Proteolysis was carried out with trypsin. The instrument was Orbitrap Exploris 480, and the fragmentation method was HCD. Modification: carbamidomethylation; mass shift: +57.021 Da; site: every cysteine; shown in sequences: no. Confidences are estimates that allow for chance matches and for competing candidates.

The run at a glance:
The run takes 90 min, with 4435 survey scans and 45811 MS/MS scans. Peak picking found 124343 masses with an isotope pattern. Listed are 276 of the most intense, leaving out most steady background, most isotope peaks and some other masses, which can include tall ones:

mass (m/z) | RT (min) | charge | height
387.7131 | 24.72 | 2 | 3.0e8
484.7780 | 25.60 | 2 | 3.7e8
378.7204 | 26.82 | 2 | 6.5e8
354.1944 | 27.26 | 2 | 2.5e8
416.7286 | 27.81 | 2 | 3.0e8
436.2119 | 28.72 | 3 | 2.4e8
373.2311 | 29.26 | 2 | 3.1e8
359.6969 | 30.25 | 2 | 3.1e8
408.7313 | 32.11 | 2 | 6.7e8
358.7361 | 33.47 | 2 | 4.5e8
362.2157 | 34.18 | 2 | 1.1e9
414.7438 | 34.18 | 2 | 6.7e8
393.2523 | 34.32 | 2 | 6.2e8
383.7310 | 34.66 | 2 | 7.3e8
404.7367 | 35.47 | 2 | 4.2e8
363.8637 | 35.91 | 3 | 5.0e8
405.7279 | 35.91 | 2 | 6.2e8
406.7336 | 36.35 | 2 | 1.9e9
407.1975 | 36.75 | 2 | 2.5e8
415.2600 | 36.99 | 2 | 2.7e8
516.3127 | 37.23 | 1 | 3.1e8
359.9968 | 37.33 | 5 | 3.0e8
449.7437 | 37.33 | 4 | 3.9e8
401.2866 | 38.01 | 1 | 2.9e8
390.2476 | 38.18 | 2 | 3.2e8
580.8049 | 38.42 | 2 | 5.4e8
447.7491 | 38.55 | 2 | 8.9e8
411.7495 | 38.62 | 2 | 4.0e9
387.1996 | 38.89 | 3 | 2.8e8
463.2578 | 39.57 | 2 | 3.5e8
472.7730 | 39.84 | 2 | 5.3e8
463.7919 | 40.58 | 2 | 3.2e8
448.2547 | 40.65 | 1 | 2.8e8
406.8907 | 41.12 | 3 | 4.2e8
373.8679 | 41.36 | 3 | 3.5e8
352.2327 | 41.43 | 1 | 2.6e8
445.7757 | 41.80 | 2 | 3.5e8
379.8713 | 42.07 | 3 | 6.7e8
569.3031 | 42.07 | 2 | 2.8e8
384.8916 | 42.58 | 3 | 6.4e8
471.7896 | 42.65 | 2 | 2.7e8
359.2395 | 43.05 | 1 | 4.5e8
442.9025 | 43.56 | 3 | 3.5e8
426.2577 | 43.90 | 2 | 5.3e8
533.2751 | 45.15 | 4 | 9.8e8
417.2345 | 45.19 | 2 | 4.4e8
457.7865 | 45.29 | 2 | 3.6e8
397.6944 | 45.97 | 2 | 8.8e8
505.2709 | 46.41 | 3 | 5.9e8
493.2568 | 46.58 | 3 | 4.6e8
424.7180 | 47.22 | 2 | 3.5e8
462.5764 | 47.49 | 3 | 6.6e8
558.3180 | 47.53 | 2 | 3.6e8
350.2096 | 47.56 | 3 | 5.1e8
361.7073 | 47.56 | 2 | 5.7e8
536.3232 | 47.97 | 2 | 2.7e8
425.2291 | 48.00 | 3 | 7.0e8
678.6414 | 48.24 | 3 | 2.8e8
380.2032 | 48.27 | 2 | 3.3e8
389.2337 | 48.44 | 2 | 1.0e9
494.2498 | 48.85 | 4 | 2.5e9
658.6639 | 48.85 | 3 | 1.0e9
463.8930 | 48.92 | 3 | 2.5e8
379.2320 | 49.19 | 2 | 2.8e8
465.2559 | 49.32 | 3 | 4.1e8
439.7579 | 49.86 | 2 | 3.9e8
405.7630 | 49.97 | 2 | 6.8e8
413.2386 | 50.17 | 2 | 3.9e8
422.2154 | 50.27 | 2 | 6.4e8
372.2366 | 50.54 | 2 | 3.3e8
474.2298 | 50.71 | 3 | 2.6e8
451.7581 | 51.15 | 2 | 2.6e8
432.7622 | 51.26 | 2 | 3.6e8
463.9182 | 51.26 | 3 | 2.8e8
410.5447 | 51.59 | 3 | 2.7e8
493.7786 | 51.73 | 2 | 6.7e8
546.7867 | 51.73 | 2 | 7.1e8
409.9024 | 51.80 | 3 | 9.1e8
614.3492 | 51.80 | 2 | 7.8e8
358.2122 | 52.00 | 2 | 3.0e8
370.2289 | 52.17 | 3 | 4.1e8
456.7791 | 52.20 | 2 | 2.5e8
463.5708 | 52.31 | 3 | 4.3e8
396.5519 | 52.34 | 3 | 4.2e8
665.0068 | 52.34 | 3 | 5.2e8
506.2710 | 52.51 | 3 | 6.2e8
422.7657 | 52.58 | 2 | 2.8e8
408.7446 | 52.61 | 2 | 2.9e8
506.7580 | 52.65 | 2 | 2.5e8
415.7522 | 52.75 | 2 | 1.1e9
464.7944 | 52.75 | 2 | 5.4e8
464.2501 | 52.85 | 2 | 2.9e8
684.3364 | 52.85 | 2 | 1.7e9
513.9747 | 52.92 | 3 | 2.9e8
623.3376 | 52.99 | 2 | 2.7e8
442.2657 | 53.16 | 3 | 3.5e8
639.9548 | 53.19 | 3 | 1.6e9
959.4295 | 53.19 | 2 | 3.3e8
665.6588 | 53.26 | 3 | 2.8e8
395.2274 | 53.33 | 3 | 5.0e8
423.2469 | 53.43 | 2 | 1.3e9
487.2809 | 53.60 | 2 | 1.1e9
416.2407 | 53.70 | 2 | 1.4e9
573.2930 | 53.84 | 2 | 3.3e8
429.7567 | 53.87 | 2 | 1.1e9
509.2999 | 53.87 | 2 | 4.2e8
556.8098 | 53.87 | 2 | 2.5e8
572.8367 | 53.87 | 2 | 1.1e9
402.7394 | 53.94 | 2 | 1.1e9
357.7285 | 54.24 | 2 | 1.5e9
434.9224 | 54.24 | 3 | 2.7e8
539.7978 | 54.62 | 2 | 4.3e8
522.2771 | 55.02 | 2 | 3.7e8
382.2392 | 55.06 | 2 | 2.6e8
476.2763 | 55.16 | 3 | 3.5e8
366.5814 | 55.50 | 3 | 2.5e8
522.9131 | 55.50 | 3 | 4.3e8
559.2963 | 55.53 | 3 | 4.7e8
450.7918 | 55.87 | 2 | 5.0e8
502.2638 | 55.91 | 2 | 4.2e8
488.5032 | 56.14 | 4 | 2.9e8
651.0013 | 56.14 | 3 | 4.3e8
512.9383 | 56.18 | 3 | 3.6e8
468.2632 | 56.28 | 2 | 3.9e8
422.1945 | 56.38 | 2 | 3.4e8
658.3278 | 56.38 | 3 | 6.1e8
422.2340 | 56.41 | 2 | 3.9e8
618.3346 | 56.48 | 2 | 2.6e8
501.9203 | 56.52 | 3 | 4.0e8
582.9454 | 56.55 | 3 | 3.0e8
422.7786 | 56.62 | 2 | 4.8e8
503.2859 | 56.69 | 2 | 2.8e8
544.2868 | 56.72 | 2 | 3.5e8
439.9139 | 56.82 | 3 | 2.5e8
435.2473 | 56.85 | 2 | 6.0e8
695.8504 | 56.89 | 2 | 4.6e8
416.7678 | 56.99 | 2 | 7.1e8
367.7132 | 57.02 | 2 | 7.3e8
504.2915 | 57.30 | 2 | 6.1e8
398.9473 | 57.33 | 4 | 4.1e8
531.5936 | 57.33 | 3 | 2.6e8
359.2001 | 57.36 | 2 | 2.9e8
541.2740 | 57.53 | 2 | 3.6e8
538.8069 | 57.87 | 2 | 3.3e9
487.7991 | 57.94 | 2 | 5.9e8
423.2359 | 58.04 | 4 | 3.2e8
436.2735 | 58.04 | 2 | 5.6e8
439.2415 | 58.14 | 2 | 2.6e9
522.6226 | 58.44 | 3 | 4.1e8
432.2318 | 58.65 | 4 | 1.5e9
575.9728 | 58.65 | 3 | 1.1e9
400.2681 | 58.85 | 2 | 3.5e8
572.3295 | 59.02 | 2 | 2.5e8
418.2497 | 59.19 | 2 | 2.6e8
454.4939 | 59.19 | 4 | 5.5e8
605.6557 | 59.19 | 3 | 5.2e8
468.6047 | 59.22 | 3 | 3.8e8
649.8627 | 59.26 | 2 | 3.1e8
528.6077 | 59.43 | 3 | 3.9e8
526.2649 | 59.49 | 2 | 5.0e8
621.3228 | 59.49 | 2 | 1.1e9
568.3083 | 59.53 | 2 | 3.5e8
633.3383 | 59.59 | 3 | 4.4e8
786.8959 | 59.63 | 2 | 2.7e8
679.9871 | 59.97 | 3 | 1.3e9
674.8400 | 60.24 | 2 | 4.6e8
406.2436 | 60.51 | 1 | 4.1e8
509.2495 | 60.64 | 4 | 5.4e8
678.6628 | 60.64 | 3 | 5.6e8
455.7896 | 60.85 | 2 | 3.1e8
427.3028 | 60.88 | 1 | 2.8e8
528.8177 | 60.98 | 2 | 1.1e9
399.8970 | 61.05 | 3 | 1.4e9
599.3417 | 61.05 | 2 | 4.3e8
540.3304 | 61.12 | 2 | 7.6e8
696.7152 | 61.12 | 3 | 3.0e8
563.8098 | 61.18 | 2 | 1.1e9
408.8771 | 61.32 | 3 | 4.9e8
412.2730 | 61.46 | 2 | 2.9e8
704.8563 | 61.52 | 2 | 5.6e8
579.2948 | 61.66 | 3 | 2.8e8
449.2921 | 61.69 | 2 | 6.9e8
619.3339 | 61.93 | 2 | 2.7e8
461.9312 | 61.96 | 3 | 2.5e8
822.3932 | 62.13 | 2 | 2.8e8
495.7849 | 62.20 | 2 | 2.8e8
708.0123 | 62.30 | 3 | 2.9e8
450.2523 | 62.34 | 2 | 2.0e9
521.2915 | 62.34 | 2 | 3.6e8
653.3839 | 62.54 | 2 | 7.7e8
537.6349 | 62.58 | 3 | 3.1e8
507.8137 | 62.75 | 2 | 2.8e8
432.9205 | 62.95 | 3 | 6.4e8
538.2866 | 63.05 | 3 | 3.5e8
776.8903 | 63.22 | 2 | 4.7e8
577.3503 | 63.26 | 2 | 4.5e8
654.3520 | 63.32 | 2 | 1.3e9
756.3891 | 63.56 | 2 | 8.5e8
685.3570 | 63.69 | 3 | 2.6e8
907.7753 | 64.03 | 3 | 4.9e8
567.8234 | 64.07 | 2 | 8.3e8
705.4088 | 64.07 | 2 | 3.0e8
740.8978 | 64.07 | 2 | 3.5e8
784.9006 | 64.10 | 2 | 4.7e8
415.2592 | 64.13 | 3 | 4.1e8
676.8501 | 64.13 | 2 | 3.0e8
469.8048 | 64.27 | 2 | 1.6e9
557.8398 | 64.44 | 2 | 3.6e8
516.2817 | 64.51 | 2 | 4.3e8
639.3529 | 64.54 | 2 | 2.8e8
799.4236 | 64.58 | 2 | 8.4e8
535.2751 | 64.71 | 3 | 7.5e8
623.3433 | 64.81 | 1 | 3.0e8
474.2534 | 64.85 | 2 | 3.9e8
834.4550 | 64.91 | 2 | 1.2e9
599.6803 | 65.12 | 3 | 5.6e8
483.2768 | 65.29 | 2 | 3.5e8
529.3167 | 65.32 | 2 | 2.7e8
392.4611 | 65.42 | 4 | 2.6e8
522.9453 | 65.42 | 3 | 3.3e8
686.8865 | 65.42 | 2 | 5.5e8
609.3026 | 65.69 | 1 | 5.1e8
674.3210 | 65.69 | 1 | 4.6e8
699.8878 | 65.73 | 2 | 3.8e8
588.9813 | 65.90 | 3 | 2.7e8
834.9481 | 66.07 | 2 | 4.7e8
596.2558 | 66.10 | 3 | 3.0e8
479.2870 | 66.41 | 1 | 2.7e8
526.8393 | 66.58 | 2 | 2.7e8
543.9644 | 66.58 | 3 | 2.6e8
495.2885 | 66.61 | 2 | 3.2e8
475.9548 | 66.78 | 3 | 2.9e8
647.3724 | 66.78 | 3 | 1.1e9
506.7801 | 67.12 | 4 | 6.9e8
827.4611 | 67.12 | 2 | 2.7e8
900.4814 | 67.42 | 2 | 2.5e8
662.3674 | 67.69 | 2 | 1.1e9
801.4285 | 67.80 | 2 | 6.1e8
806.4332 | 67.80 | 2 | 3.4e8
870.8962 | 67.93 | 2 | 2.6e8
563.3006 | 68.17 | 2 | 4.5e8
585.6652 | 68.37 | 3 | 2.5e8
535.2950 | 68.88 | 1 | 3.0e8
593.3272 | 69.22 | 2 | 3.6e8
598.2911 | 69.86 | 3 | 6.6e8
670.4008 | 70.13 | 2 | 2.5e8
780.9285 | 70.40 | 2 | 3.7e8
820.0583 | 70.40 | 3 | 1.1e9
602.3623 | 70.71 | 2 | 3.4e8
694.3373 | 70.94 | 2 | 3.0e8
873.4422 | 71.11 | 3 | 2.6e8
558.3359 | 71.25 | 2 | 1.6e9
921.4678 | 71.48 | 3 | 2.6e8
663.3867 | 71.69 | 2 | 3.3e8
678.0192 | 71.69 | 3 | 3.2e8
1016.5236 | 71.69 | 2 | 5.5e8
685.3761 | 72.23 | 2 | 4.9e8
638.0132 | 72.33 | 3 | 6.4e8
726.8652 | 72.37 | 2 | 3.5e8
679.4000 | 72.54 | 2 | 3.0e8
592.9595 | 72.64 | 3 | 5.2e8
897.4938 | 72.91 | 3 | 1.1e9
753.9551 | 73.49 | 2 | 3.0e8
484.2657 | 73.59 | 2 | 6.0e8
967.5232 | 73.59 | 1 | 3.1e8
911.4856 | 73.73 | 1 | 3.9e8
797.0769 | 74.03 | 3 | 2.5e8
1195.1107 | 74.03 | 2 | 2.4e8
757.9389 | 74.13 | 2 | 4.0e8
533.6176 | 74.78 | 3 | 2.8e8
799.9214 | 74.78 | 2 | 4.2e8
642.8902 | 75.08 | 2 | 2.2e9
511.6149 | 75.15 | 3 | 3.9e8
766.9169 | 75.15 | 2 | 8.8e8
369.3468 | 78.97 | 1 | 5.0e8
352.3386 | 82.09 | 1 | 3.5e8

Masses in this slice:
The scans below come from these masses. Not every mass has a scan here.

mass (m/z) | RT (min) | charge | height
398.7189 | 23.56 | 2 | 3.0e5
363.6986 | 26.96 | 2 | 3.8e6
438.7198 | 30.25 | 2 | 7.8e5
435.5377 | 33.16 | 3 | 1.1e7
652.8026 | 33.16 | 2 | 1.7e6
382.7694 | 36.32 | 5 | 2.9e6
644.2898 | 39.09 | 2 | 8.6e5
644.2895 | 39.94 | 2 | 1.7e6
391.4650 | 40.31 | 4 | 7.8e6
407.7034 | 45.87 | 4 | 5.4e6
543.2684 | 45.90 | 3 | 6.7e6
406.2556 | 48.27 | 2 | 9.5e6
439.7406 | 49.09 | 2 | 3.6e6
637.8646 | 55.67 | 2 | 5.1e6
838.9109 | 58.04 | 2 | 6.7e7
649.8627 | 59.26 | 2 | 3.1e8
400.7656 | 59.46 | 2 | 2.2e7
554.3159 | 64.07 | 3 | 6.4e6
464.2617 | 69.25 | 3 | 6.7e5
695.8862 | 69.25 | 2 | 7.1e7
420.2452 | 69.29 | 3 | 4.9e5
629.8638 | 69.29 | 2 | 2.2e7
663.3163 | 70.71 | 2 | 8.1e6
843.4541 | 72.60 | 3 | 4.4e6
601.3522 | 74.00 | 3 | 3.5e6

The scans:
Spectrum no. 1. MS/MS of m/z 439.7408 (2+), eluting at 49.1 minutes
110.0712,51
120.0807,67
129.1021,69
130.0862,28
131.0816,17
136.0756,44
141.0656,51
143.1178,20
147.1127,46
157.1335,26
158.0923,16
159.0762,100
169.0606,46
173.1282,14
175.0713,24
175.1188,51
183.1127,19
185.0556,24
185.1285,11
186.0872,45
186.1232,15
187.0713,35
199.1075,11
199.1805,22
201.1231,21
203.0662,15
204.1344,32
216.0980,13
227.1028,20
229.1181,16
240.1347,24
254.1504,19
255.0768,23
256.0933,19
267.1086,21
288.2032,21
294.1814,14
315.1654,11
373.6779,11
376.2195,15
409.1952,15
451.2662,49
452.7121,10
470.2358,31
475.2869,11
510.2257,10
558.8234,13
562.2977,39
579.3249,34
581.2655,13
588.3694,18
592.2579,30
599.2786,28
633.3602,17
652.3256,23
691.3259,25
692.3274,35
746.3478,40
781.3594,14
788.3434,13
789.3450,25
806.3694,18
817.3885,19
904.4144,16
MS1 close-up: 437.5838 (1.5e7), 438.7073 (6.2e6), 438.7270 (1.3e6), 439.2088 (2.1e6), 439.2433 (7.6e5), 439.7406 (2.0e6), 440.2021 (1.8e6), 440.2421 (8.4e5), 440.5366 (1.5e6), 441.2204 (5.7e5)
Suggested sequence: EGLQYIR
Match confidence: near certain
Peak assignments:
y1: 175.12
y2: 288.20
y3: 451.27
y4: 579.32
b2: 187.07
y1-NH3: 158.09
y4-NH3: 562.30
b2-H2O: 169.06
a2: 159.08
Y immonium: 136.08

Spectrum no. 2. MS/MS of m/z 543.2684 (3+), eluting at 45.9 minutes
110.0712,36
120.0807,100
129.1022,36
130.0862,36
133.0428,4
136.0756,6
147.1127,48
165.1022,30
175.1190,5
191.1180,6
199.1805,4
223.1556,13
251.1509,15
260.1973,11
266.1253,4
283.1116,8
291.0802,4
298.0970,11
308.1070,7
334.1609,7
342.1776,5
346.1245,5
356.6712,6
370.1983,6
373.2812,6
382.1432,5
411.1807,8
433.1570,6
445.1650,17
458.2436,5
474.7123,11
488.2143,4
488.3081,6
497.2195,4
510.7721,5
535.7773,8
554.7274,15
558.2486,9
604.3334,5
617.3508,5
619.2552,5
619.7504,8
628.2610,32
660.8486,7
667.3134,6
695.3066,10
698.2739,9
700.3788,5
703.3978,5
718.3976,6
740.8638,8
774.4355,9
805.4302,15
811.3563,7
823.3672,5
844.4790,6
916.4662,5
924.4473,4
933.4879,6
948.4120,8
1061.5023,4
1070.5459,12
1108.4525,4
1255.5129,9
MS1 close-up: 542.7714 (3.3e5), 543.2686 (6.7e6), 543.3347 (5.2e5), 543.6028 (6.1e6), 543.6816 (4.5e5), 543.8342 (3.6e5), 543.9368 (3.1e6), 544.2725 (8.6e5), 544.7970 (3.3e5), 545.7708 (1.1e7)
Suggested sequence: FCHIHQSTEDLIK
Match confidence: near certain
Peak assignments:
y1: 147.11
y2: 260.20
y3: 373.28
y4: 488.31
y5: 617.35
y6: 718.40
y7: 805.43
y8: 933.49
y9: 1070.55
y9²⁺: 535.78
y11²⁺: 660.85
y12²⁺: 740.86
b2: 308.11
b3: 445.17
b4: 558.25
b5: 695.31
b6: 823.37
b10: 1255.51
b10²⁺: 628.26
y1-H2O: 129.10
y1-NH3: 130.09
y8-NH3: 916.47
y8-H2O²⁺: 458.24
b8-H2O²⁺: 497.22
b10-H2O²⁺: 619.26
b10-NH3²⁺: 619.75
a5: 667.31
internal-HI-CO: 223.16
internal-HI: 251.15
internal-HQ: 266.13
internal-CH: 298.10
internal-TED: 346.12
internal-CHI: 411.18
internal-STED: 433.16
H immonium: 110.07
F immonium: 120.08
C(cam) immonium: 133.04
Likely also present: M[Oxidation]YAVIETGGK/2 at m/z 542.77, with b3 382.14, y6 604.33, y7 703.40, y8 774.44

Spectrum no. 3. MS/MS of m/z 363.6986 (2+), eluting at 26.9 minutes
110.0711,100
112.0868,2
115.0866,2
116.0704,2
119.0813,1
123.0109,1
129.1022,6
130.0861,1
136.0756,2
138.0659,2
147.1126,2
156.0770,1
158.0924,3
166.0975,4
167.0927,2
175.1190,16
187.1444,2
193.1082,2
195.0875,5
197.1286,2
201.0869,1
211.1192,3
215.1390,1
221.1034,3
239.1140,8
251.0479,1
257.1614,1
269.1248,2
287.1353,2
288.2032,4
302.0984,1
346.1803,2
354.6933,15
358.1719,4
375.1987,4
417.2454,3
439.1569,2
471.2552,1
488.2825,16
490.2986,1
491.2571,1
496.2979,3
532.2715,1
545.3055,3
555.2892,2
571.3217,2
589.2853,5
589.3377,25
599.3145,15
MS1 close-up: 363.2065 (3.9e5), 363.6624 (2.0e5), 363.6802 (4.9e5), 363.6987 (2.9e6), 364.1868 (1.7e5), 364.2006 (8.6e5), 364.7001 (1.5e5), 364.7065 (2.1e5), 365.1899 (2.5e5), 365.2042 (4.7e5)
Suggested sequence: unknown

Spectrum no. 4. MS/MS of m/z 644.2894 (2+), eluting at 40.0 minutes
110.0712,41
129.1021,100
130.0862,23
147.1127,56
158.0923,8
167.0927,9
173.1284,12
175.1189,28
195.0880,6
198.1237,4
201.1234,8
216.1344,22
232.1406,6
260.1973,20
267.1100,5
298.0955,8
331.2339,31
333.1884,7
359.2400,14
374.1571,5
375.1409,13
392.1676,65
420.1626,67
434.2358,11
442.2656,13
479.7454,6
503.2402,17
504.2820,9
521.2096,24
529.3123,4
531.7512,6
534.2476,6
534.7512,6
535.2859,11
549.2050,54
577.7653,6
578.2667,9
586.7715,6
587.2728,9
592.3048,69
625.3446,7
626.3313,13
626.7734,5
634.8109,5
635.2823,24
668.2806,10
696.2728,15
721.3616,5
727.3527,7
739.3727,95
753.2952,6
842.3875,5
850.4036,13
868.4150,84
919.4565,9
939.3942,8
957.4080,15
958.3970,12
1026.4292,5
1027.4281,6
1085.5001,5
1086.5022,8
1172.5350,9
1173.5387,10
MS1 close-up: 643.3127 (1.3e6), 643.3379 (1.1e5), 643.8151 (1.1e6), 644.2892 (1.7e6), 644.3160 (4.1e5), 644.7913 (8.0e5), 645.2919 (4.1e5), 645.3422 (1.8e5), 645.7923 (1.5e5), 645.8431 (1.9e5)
Suggested sequence: [Gln->pyro-Glu]-QNGHEFGTTTGR
Match confidence: near certain
Peak assignments:
y1: 175.12
y2: 232.14
y3: 333.19
y4: 434.24
y5: 535.29
y6: 592.30
y7: 739.37
y8: 868.42
y9²⁺: 503.24
y10²⁺: 531.75
b4: 420.16
b5: 549.21
b6: 696.27
b7: 753.30
y1-NH3: 158.09
y7-H2O: 721.36
y8-H2O: 850.40
a4: 392.17
a5: 521.21
a6: 668.28
precursor-H2O²⁺: 635.28
internal-GH-CO: 167.09
internal-GH: 195.09
internal-HE: 267.11
H immonium: 110.07

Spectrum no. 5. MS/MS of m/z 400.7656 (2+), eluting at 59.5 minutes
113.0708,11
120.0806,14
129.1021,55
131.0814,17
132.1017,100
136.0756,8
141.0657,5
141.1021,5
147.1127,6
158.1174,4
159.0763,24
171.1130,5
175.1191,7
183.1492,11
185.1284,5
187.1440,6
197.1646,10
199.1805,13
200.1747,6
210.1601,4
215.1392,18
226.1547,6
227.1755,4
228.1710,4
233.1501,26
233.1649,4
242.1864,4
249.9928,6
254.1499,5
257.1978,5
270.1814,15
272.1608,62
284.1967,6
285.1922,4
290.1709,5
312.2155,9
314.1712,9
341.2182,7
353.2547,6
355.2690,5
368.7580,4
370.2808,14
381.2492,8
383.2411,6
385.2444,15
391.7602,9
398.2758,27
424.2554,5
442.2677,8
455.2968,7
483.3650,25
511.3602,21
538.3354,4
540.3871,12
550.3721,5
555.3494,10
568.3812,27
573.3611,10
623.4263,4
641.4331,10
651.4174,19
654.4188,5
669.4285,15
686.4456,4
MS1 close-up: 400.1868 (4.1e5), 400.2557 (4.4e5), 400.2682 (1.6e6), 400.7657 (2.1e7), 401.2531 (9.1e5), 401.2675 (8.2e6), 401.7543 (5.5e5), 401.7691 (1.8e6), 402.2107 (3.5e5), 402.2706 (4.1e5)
Suggested sequence: KVGLIGTL
Match confidence: near certain
Peak assignments:
y1: 132.10
y2: 233.15
y3: 290.17
y6: 573.36
b2: 228.17
b3: 285.19
b4: 398.28
b5: 511.36
b6: 568.38
b7: 669.43
y2-H2O: 215.14
y3-H2O: 272.16
y4-H2O: 385.24
y6-H2O: 555.35
y7-H2O: 654.42
b2-H2O: 210.16
b4-NH3: 381.25
b6-H2O: 550.37
b7-H2O: 651.42
a2: 200.17
a3: 257.20
a4: 370.28
a5: 483.37
a6: 540.39
a7: 641.43
precursor-H2O²⁺: 391.76
internal-GT-CO: 131.08
internal-GT-H2O: 141.07
internal-GT: 159.08
internal-GL: 171.11
internal-LI-CO: 199.18
internal-LI: 227.18
internal-VGL: 270.18
internal-GLI: 284.20
internal-GLIG: 341.22

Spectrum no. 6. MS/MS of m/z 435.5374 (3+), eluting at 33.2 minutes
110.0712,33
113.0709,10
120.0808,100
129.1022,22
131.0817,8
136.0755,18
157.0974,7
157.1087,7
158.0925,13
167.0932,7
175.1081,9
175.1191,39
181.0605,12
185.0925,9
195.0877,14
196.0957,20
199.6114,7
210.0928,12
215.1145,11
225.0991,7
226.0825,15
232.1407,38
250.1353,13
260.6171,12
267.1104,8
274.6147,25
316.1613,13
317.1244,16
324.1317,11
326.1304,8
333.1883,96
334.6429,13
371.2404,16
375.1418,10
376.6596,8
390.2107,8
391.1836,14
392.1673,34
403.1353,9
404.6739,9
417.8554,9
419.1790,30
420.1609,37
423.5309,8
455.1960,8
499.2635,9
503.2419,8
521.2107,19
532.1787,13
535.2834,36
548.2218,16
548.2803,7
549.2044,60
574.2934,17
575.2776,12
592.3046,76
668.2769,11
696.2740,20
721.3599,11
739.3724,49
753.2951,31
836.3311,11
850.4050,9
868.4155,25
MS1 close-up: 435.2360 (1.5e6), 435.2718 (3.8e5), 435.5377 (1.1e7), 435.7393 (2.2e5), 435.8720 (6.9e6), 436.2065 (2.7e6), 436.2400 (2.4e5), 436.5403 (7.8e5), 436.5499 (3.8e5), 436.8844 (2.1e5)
Against scan 4, the neutral mass is about 17.03 Da heavier. Recurring here: that scan's y1, y2, y3, y5, y6, y7, y8 and y9²⁺.
Suggested sequence: QNGHEFGTTTGR
Match confidence: near certain
Peak assignments:
y1: 175.12
y2: 232.14
y3: 333.19
y5: 535.28
y6: 592.30
y7: 739.37
y8: 868.42
y9²⁺: 503.24
y1-H2O: 157.11
y1-NH3: 158.09
y3-NH3: 316.16
y6-H2O: 574.29
y6-NH3: 575.28
y7-H2O: 721.36
y8-H2O: 850.41
b2-H2O: 225.10
b2-NH3: 226.08
b4-H2O: 419.18
b4-NH3: 420.16
b4-H2O²⁺: 210.09
b5-H2O: 548.22
b5-NH3: 549.20
b5-H2O²⁺: 274.61
b6-NH3: 696.27
b7-NH3: 753.30
b7-H2O²⁺: 376.66
a2: 215.11
internal-GH-CO: 167.09
internal-GH: 195.09
internal-HE: 267.11
internal-GHE: 324.13
H immonium: 110.07
F immonium: 120.08

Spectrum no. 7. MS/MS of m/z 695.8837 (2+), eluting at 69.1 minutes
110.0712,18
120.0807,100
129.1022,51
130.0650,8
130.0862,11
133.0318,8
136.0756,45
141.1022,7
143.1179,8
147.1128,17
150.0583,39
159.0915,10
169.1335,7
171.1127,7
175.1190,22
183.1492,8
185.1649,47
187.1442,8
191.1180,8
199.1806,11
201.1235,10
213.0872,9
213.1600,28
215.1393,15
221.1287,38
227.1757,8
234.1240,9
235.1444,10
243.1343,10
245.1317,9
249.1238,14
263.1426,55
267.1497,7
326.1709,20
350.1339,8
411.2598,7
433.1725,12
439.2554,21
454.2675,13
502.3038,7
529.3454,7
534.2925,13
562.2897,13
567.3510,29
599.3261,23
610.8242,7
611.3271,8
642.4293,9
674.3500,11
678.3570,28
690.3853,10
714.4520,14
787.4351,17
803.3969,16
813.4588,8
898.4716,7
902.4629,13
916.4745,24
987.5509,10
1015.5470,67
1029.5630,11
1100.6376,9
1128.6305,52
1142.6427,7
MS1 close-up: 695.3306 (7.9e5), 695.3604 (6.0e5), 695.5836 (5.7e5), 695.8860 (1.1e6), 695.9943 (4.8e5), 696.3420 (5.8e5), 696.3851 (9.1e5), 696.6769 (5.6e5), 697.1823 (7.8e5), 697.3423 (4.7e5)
Suggested sequence: TFEDAILVNALGK
Match confidence: very likely
Peak assignments:
y1: 147.11
y5: 502.30
y7: 714.45
y11: 1142.64
b2: 249.12
y1-H2O: 129.10
y1-NH3: 130.09
a2: 221.13
F immonium: 120.08

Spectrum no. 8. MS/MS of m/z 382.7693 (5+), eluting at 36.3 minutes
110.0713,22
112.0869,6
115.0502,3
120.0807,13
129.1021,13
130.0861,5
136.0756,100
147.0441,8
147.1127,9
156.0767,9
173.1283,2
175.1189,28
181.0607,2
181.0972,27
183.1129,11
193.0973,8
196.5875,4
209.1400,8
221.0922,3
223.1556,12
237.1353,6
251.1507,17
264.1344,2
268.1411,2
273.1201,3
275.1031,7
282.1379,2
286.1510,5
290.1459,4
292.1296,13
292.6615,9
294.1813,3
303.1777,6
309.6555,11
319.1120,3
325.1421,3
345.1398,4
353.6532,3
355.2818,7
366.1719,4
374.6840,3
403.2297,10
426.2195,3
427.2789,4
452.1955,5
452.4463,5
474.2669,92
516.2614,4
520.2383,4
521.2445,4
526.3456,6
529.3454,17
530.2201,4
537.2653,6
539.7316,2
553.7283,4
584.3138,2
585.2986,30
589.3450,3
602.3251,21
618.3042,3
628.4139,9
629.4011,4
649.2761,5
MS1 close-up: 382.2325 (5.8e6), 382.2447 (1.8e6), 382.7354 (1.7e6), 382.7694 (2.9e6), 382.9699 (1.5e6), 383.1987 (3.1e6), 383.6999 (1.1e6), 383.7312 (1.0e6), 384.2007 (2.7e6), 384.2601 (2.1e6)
Suggested sequence: no reliable match

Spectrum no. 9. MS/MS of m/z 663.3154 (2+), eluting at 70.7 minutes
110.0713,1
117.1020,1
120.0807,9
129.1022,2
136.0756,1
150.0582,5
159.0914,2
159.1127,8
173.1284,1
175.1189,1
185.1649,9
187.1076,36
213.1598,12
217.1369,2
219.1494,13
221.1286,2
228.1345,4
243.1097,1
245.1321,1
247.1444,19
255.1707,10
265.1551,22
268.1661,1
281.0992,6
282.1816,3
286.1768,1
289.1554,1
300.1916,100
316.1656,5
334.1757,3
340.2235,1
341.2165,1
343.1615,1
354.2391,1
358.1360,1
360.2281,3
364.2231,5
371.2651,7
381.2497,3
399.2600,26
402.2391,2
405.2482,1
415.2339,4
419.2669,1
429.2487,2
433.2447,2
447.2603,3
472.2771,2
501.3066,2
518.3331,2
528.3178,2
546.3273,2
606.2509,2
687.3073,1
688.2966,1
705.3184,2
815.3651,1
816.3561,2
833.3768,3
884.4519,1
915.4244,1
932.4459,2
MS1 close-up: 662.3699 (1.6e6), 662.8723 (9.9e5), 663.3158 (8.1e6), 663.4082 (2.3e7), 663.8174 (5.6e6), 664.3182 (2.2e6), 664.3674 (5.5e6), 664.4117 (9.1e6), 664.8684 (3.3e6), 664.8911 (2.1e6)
Suggested sequence: TFNQDVQVIMM
Match confidence: very likely
Peak assignments:
y1: 150.06
y2: 281.10
b5: 606.25
b6: 705.32
b7: 833.38
b8: 932.45
b6-H2O: 687.31
b6-NH3: 688.30
b7-H2O: 815.37
b7-NH3: 816.36
b8-NH3: 915.42
a2: 221.13
F immonium: 120.08

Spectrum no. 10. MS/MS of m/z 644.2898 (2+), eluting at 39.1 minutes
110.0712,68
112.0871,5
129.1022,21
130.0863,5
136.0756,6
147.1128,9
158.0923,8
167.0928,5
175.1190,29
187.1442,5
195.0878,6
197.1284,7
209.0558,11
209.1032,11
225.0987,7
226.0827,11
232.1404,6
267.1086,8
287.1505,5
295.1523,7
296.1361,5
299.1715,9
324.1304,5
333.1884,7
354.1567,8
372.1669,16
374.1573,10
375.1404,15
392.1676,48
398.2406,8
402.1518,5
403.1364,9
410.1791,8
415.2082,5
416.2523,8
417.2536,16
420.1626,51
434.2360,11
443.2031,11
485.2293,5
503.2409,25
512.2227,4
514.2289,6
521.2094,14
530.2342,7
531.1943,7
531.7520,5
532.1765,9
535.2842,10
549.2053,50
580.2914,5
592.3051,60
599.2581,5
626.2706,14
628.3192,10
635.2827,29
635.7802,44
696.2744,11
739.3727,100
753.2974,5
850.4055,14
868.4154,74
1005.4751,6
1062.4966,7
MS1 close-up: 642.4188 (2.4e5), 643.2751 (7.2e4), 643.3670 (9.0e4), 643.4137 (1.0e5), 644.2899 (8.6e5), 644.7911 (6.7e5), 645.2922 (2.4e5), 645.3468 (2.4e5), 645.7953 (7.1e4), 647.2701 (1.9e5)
Same precursor as scan 4. Recurring here: that scan's y3, y4, y5, y6, y7, y8, y9²⁺ and y10²⁺.
Suggested sequence: [Gln->pyro-Glu]-QNGHEFGTTTGR
Match confidence: near certain
Peak assignments:
y1: 175.12
y2: 232.14
y3: 333.19
y4: 434.24
y5: 535.28
y6: 592.31
y7: 739.37
y8: 868.42
y9: 1005.48
y9²⁺: 503.24
y10: 1062.50
y10²⁺: 531.75
b2: 226.08
b4: 420.16
b5: 549.21
b6: 696.27
b7: 753.30
y1-NH3: 158.09
y8-H2O: 850.41
b2-NH3: 209.06
b4-H2O: 402.15
b4-NH3: 403.14
b5-H2O: 531.19
b5-NH3: 532.18
a4: 392.17
a5: 521.21
precursor-H2O²⁺: 635.28
precursor-NH3²⁺: 635.78
internal-GH-CO: 167.09
internal-GH: 195.09
internal-HE: 267.11
internal-GHE: 324.13
H immonium: 110.07
R-NH3 immonium: 112.09

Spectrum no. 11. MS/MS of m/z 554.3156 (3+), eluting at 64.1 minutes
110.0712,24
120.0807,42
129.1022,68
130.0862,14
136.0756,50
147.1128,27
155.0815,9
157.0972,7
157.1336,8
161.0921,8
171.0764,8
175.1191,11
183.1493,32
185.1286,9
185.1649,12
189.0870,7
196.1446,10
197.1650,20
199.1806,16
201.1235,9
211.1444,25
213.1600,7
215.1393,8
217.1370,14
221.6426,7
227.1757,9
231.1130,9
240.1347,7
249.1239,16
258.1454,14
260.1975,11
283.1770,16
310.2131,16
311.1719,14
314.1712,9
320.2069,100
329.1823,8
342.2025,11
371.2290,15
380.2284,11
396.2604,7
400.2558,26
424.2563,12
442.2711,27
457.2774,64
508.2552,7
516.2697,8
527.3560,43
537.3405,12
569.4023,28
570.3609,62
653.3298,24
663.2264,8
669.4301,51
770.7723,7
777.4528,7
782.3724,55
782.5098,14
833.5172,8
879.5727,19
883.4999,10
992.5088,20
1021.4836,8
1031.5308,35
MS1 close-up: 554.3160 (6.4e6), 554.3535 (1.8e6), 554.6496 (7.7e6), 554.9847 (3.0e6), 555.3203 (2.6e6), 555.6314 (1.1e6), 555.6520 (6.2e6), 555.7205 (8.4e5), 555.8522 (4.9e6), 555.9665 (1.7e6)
Suggested sequence: KYFDVEPLVIGPGVK
Match confidence: near certain
Peak assignments:
y1: 147.11
y4: 400.26
y5: 457.28
y6: 570.36
y7: 669.43
y8: 782.51
y9: 879.57
b5: 653.33
b6: 782.37
b8: 992.51
y1-H2O: 129.10
y1-NH3: 130.09
internal-PLV: 310.21
internal-GPGV: 311.17
F immonium: 120.08
Y immonium: 136.08

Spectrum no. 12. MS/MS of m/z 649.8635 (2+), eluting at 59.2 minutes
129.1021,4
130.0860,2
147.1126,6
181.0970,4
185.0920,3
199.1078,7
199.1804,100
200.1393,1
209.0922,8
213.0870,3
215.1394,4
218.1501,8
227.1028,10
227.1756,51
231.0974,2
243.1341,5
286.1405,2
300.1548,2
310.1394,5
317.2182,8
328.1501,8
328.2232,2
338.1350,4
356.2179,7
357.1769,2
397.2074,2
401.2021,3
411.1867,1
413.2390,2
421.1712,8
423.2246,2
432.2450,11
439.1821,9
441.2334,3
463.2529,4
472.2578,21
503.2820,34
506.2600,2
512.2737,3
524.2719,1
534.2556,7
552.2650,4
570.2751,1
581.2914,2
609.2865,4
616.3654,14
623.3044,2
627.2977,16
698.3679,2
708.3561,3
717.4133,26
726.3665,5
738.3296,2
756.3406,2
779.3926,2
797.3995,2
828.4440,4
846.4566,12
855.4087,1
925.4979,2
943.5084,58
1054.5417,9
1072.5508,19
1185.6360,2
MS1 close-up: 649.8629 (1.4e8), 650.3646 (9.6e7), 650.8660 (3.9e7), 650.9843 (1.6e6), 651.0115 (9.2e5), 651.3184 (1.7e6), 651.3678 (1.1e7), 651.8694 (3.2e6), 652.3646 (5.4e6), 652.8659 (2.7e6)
Suggested sequence: LIEPETIADVAK
Match confidence: near certain
Peak assignments:
y1: 147.11
y2: 218.15
y3: 317.22
y4: 432.25
y5: 503.28
y6: 616.37
y7: 717.41
y8: 846.46
y9: 943.51
y9²⁺: 472.26
y10: 1072.55
y11: 1185.64
b2: 227.18
b3: 356.22
y1-H2O: 129.10
y1-NH3: 130.09
y2-H2O: 200.14
y8-H2O: 828.44
y9-H2O: 925.50
y9-H2O²⁺: 463.25
y10-H2O: 1054.54
a2: 199.18
a3: 328.22
internal-EP-CO: 199.11
internal-EP-H2O: 209.09
internal-ET-H2O: 213.09
internal-TI: 215.14
internal-EP: 227.10
internal-ET: 231.10
internal-IE: 243.13
internal-ADV: 286.14
internal-IAD: 300.15
internal-PET-H2O: 310.14
internal-PET: 328.15
internal-ADVA: 357.18
internal-TIAD: 401.20
internal-PETI: 441.23
internal-PETIA: 512.27
internal-PETIAD: 627.30

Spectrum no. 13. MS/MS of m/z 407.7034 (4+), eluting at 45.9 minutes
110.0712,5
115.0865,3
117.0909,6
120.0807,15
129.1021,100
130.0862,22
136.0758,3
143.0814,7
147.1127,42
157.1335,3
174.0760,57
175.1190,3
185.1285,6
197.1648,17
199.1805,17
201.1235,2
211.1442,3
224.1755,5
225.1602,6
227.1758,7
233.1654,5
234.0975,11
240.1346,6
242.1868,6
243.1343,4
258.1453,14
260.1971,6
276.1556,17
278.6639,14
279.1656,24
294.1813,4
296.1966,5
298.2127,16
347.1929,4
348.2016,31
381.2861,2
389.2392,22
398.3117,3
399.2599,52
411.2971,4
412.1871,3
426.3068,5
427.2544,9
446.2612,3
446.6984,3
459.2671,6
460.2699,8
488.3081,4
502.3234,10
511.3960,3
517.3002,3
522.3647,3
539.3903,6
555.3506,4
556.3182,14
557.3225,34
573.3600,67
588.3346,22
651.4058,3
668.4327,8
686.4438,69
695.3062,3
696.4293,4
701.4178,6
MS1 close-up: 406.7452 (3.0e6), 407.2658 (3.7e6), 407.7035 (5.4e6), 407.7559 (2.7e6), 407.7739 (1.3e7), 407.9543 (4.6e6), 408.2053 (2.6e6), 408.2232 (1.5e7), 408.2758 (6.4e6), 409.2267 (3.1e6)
The same neutral mass as scan 2, at another charge and at about the same time. Shared peaks include that scan's b5, y1, y2 and y4.
Suggested sequence: FCHIHQSTEDLIK
Match confidence: very likely
Peak assignments:
y1: 147.11
y2: 260.20
y4: 488.31
b5: 695.31
b6²⁺: 412.19
y1-H2O: 129.10
y1-NH3: 130.09
y2-H2O: 242.19
b7-H2O²⁺: 446.70
H immonium: 110.07
F immonium: 120.08

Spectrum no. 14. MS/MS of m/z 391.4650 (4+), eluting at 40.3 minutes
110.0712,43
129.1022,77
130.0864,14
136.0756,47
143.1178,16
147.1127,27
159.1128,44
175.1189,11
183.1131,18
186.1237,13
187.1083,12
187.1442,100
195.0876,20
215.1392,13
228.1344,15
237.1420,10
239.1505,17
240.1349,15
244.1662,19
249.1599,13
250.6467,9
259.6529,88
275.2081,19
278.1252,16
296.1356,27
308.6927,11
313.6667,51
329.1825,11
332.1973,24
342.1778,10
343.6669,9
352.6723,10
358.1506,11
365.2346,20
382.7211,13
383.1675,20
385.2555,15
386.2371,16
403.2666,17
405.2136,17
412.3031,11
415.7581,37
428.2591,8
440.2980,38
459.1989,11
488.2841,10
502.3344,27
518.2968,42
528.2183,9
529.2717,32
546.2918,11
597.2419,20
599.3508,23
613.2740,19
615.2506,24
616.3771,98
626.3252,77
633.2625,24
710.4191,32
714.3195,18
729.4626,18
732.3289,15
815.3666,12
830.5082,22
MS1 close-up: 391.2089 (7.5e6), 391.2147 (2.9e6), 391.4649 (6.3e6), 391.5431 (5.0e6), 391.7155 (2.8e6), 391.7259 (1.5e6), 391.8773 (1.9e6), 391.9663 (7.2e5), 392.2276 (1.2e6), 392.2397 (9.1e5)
Suggested sequence: TGHYSSVTINVQKK picked at isotope +1
Match confidence: near certain
Peak assignments:
y1: 147.11
y2: 275.21
y3: 403.27
y4: 502.33
y5: 616.38
y5²⁺: 308.69
y6: 729.46
y6²⁺: 365.23
y7: 830.51
y7²⁺: 415.76
b3: 296.14
b4: 459.20
b6: 633.26
b7: 732.33
y1-H2O: 129.10
y1-NH3: 130.09
y3-H2O: 385.26
y3-NH3: 386.24
y5-NH3: 599.35
b3-H2O: 278.13
b5-H2O: 528.22
b6-H2O: 615.25
b7-H2O: 714.32
b8-H2O: 815.37
internal-TIN: 329.18
internal-NVQ: 342.18
internal-GHY: 358.15
H immonium: 110.07
Y immonium: 136.08

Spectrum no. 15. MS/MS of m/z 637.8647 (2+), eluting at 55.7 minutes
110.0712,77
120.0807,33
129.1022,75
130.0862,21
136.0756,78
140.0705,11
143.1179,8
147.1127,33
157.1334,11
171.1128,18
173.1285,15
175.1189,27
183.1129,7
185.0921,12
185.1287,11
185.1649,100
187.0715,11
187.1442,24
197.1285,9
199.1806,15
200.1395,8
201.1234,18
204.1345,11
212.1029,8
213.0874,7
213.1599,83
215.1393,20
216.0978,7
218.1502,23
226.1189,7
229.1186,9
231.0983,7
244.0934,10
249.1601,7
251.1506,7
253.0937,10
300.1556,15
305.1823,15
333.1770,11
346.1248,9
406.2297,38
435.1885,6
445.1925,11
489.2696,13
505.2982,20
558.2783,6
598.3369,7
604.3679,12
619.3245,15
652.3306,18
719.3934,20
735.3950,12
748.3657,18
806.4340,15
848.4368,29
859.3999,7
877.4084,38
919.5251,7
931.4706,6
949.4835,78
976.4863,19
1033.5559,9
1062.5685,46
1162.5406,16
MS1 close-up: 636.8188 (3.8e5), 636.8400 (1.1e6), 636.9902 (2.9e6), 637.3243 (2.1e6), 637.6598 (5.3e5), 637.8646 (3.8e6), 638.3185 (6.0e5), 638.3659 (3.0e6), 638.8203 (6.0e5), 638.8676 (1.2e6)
Suggested sequence: VLITEDVVTTGK
Match confidence: near certain
Peak assignments:
y1: 147.11
y2: 204.13
y3: 305.18
y4: 406.23
y5: 505.30
y6: 604.37
y7: 719.39
y8: 848.44
y9: 949.48
y10: 1062.57
b2: 213.16
y1-H2O: 129.10
y1-NH3: 130.09
y9-H2O: 931.47
a2: 185.16
internal-TED: 346.12
internal-TEDV: 445.19
Likely also present: LGEVEEAEMLR/2 at m/z 638.32, with b2 171.11, y1 175.12, b3 300.16, y5 619.32, y6 748.37, y7 877.41, y10 1162.54

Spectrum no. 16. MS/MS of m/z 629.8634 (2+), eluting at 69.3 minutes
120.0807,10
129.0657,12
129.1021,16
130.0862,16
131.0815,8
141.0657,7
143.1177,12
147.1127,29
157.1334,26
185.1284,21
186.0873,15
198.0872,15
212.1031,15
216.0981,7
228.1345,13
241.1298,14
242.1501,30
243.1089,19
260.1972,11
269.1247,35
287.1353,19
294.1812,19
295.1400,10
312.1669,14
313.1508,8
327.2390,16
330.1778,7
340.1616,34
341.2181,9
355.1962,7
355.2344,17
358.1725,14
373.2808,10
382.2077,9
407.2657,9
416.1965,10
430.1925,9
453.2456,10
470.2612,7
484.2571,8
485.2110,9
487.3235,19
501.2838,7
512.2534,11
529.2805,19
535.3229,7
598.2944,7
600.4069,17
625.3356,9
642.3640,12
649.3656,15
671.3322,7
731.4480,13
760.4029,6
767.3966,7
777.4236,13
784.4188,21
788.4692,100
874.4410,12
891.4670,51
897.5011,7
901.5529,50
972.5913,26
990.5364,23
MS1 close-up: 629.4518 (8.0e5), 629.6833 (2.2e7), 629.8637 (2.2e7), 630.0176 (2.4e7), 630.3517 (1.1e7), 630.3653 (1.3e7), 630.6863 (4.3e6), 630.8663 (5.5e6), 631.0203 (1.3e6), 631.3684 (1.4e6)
Suggested sequence: AGGTALGMINLLK
Match confidence: near certain
Peak assignments:
y1: 147.11
y2: 260.20
y3: 373.28
y4: 487.32
y5: 600.41
y6: 731.45
y7: 788.47
y8: 901.55
y9: 972.59
b2: 129.07
b3: 186.09
b4: 287.14
b5: 358.17
y1-H2O: 129.10
y1-NH3: 130.09
b4-H2O: 269.12
b5-H2O: 340.16
b6-H2O: 453.25
a5: 330.18
internal-GGT-H2O: 198.09
internal-GGT: 216.10
internal-IN: 228.13
internal-INL: 341.22
internal-GMIN: 416.20
Likely also present: IAGILDSNIVNQNQLFK/3 at m/z 629.68, with b2 185.13, b3 242.15, y2 294.18, b4 355.23, y3 407.27, y4 535.32, y5 649.37, y6 777.42, b8 784.42, y7 891.47, b9 897.50, y8 990.54

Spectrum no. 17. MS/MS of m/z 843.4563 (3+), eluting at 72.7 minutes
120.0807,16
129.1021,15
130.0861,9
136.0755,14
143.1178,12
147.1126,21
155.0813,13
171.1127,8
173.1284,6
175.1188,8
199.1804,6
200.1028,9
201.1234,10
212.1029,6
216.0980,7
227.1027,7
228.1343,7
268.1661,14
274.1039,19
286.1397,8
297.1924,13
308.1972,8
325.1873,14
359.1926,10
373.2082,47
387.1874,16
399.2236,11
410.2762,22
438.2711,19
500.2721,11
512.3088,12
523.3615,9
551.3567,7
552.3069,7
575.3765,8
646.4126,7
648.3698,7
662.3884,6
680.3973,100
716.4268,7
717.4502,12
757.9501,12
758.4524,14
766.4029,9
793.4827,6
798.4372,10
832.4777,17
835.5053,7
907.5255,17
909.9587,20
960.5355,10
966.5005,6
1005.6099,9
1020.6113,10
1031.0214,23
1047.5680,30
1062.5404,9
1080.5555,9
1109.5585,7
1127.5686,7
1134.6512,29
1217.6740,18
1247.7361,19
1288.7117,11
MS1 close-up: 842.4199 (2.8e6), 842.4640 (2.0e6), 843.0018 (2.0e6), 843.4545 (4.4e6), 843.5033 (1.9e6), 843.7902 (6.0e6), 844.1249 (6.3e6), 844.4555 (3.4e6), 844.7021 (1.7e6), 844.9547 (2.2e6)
Suggested sequence: TGDIIAQVGGQSLAGLSQDAATTLIK
Match confidence: near certain
Peak assignments:
y1: 147.11
y5: 575.38
y6: 646.41
y7: 717.45
y8: 832.48
y9: 960.54
y10: 1047.57
y12: 1217.67
y13: 1288.71
b3: 274.10
b4: 387.19
b5: 500.27
b8: 798.44
b12: 1127.57
y1-H2O: 129.10
y1-NH3: 130.09
b12-H2O: 1109.56
a4: 359.19
internal-GDI: 286.14
internal-GDII: 399.22
Likely also present: LGPGLININIPPLPEK/2 at m/z 843.00, with b2 171.11, b3 268.17, b4 325.19, y3 373.21, b5 438.27, b6 551.36, y6 680.40, y7 793.48, y8 907.53, b10 1005.61, y9 1020.61, y10 1134.65, y11 1247.74

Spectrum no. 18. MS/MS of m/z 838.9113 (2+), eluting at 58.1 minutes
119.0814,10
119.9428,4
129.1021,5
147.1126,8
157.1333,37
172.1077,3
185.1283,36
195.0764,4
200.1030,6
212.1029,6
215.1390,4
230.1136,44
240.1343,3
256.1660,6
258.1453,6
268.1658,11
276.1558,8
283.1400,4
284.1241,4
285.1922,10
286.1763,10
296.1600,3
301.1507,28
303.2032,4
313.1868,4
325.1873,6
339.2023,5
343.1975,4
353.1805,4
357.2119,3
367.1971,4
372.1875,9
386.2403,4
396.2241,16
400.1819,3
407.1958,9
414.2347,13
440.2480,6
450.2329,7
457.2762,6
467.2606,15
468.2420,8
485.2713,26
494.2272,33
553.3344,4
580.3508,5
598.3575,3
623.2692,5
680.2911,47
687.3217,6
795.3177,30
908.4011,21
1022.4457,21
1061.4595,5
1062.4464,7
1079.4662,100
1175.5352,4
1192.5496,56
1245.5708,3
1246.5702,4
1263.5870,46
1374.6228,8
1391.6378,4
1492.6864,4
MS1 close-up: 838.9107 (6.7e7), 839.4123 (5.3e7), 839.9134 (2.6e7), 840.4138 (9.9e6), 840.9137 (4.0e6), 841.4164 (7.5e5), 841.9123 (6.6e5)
Suggested sequence: ALTQALGNLDGESMEK
Match confidence: near certain
Peak assignments:
y1: 147.11
y2: 276.16
y3: 407.20
y4: 494.23
y5: 623.27
y6: 680.29
y7: 795.32
y8: 908.40
y9: 1022.45
y10: 1079.47
y11: 1192.55
y12: 1263.59
y13: 1391.64
y14: 1492.69
b2: 185.13
b3: 286.18
b4: 414.23
b5: 485.27
b6: 598.36
y1-H2O: 129.10
y2-H2O: 258.15
y10-H2O: 1061.46
y10-NH3: 1062.45
y12-H2O: 1245.57
y12-NH3: 1246.57
y13-NH3: 1374.62
y13-H2O²⁺: 687.32
b3-H2O: 268.17
b4-H2O: 396.22
b5-H2O: 467.26
b5-NH3: 468.24
b6-H2O: 580.35
a2: 157.13
a4: 386.24
a5: 457.28
internal-QA-CO: 172.11
internal-QA: 200.10
internal-TQ-H2O: 212.10
internal-LT: 215.14
internal-TQ: 230.11
internal-TQA-H2O: 283.14
internal-TQA: 301.15
internal-QAL: 313.19
internal-LTQ-H2O: 325.19
internal-LTQ: 343.20
internal-GNLD: 400.18

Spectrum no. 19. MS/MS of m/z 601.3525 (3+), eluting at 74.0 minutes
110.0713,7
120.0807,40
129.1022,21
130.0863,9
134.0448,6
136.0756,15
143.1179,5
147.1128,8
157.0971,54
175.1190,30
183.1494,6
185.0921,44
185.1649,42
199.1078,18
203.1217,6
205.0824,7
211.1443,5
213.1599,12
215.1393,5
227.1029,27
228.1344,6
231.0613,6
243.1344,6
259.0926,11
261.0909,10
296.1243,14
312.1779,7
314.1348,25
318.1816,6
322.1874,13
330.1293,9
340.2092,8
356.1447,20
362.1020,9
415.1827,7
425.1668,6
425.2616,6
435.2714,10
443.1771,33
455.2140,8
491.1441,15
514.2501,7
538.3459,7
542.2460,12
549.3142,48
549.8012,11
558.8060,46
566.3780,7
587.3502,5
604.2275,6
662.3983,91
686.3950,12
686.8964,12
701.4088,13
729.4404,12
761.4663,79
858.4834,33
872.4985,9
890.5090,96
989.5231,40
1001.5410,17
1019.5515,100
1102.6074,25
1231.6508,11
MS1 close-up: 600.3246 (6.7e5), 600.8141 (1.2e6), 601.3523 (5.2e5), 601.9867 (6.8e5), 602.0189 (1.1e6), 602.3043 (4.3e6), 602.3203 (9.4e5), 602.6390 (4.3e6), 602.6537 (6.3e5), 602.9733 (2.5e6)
Suggested sequence: FGLIPEFVGRLPVMVK
Match confidence: very likely
Peak assignments:
y1: 147.11
y12²⁺: 686.40
b3: 318.18
b10²⁺: 558.81
y1-H2O: 129.10
y1-NH3: 130.09
b10-H2O²⁺: 549.80
F immonium: 120.08
y12²⁺+i: 686.90

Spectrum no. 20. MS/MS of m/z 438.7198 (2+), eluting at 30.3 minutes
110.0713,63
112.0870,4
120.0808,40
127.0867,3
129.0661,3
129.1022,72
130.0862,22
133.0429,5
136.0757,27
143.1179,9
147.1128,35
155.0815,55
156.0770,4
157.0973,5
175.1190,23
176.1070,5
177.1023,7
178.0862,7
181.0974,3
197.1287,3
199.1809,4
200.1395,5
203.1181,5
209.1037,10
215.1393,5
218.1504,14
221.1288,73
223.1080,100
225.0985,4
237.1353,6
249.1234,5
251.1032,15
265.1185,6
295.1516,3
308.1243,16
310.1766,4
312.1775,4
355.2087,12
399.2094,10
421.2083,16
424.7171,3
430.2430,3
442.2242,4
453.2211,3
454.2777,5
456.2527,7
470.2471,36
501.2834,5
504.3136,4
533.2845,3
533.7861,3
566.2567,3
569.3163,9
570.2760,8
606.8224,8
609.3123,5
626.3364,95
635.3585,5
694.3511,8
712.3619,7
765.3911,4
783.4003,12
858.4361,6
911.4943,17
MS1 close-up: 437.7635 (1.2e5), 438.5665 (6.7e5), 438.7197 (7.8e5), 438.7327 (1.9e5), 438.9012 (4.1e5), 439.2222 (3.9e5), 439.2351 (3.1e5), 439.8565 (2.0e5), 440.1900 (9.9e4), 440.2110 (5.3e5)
Suggested sequence: SYGVASHR
Match confidence: near certain
Peak assignments:
y1: 175.12
y2: 312.18
y3: 399.21
y4: 470.25
y5: 569.32
y6: 626.34
b2: 251.10
b3: 308.12
y2-NH3: 295.15
y4-NH3: 453.22
y6-NH3: 609.31
a2: 223.11
internal-GV-CO: 129.10
internal-GV: 157.10
internal-SH: 225.10
H immonium: 110.07
R-NH3 immonium: 112.09
Y immonium: 136.08

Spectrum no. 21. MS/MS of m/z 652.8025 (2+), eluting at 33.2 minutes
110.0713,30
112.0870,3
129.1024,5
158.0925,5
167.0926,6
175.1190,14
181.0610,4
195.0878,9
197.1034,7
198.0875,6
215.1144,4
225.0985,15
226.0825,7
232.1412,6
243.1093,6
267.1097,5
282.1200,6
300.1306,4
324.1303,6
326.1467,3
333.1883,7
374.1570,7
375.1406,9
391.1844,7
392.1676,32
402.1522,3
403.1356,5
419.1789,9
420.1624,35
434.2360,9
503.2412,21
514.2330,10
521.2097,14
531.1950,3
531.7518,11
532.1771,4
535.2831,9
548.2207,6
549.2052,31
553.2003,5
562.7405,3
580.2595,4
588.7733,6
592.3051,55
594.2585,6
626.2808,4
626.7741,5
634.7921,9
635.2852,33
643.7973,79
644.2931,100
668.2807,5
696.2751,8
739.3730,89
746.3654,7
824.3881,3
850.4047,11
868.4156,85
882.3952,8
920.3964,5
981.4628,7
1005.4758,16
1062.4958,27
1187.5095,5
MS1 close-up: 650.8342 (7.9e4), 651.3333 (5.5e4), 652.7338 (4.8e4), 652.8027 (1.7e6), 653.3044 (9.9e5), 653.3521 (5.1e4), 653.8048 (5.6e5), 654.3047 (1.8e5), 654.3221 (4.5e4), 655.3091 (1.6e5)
The same neutral mass as scan 6, at another charge and at about the same time. Shared peaks include scan 6's y1, y2, y3, y5, y6, y7, y8 and y9²⁺.
Suggested sequence: QNGHEFGTTTGR
Match confidence: near certain
Peak assignments:
y1: 175.12
y2: 232.14
y3: 333.19
y4: 434.24
y5: 535.28
y6: 592.31
y7: 739.37
y8: 868.42
y9: 1005.48
y9²⁺: 503.24
y10: 1062.50
y10²⁺: 531.75
y11²⁺: 588.77
b2: 243.11
b3: 300.13
y1-NH3: 158.09
y8-H2O: 850.40
y11-NH3²⁺: 580.26
b2-H2O: 225.10
b2-NH3: 226.08
b3-H2O: 282.12
b4-H2O: 419.18
b4-NH3: 420.16
b5-H2O: 548.22
b5-NH3: 549.21
b6-NH3: 696.28
a2: 215.11
precursor-H2O²⁺: 643.80
precursor-NH3²⁺: 644.29
internal-GH-CO: 167.09
internal-GH: 195.09
internal-HE: 267.11
internal-GHE: 324.13
H immonium: 110.07
R-NH3 immonium: 112.09

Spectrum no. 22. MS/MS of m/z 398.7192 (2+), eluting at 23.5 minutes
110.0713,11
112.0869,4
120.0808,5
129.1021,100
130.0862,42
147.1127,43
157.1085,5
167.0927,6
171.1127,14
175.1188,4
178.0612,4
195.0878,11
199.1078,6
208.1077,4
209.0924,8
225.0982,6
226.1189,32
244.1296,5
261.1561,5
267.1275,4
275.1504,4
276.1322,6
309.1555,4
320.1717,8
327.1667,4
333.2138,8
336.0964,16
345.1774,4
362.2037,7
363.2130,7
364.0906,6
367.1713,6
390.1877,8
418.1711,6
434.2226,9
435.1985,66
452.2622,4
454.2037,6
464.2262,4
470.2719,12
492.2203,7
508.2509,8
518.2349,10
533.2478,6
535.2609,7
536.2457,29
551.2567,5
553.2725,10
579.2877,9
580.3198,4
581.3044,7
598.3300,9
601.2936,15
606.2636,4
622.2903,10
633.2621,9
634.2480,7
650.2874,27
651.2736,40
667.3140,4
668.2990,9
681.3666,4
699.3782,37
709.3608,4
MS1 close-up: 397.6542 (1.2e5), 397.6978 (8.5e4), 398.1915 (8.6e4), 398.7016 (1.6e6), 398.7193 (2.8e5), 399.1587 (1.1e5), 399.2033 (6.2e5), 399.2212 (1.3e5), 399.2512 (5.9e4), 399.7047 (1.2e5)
Suggested sequence: PTQHSVK
Match confidence: near certain
Peak assignments:
y1: 147.11
y3: 333.21
y4: 470.27
y5: 598.33
y6: 699.38
b2: 199.11
b3: 327.17
b4: 464.23
b5: 551.26
b5²⁺: 276.13
y1-H2O: 129.10
y1-NH3: 130.09
y4-H2O: 452.26
y5-H2O: 580.32
y5-NH3: 581.30
y6-H2O: 681.37
b3-H2O: 309.16
b5-H2O: 533.25
b5-H2O²⁺: 267.13
a2: 171.11
internal-TQH: 367.17
internal-TQHS: 454.20
H immonium: 110.07

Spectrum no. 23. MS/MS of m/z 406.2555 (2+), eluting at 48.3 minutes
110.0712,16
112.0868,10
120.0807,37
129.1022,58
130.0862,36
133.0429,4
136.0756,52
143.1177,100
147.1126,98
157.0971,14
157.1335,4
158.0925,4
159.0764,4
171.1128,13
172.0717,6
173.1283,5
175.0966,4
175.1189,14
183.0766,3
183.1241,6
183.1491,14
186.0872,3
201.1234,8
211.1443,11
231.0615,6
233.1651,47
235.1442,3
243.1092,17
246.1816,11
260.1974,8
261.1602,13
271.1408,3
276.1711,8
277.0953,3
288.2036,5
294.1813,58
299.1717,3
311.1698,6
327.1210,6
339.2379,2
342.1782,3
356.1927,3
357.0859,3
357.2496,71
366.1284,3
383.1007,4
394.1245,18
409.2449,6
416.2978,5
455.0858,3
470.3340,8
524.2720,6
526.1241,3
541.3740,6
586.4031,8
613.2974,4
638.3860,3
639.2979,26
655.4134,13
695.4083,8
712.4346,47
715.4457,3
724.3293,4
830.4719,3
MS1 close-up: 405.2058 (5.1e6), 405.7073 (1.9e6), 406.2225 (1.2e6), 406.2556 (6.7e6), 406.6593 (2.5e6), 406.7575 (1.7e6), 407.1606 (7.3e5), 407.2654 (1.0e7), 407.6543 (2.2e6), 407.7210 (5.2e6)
Suggested sequence: VGNALPIK
Match confidence: near certain
Peak assignments:
y1: 147.11
y2: 260.20
y3: 357.25
y4: 470.33
y5: 541.37
y6: 655.41
y7: 712.43
b2: 157.10
b3: 271.14
b4: 342.18
y1-NH3: 130.09
y3-H2O: 339.24
y6-NH3: 638.39
y7-NH3: 695.41
a2: 129.10
internal-GNA: 243.11
internal-NAL: 299.17
internal-GNAL: 356.19

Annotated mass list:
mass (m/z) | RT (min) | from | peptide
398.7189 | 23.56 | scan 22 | PTQHSVK
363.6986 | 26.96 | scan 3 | unknown
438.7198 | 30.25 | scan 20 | SYGVASHR
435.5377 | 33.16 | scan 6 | QNGHEFGTTTGR
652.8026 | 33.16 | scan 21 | QNGHEFGTTTGR
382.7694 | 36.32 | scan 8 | unknown
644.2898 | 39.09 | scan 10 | [Gln->pyro-Glu]-QNGHEFGTTTGR
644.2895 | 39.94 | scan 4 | [Gln->pyro-Glu]-QNGHEFGTTTGR
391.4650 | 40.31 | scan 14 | TGHYSSVTINVQKK picked at isotope +1
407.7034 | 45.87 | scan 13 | FCHIHQSTEDLIK
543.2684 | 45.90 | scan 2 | FCHIHQSTEDLIK
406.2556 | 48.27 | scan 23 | VGNALPIK
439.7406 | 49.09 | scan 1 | EGLQYIR
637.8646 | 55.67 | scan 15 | VLITEDVVTTGK
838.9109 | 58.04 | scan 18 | ALTQALGNLDGESMEK
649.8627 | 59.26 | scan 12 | LIEPETIADVAK
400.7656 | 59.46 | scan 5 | KVGLIGTL
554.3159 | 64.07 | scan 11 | KYFDVEPLVIGPGVK
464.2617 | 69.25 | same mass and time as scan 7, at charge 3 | TFEDAILVNALGK
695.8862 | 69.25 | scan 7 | TFEDAILVNALGK
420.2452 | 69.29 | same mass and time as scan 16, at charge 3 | AGGTALGMINLLK
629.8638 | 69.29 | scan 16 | AGGTALGMINLLK
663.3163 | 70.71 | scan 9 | TFNQDVQVIMM
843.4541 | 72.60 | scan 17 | TGDIIAQVGGQSLAGLSQDAATTLIK
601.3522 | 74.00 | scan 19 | FGLIPEFVGRLPVMVK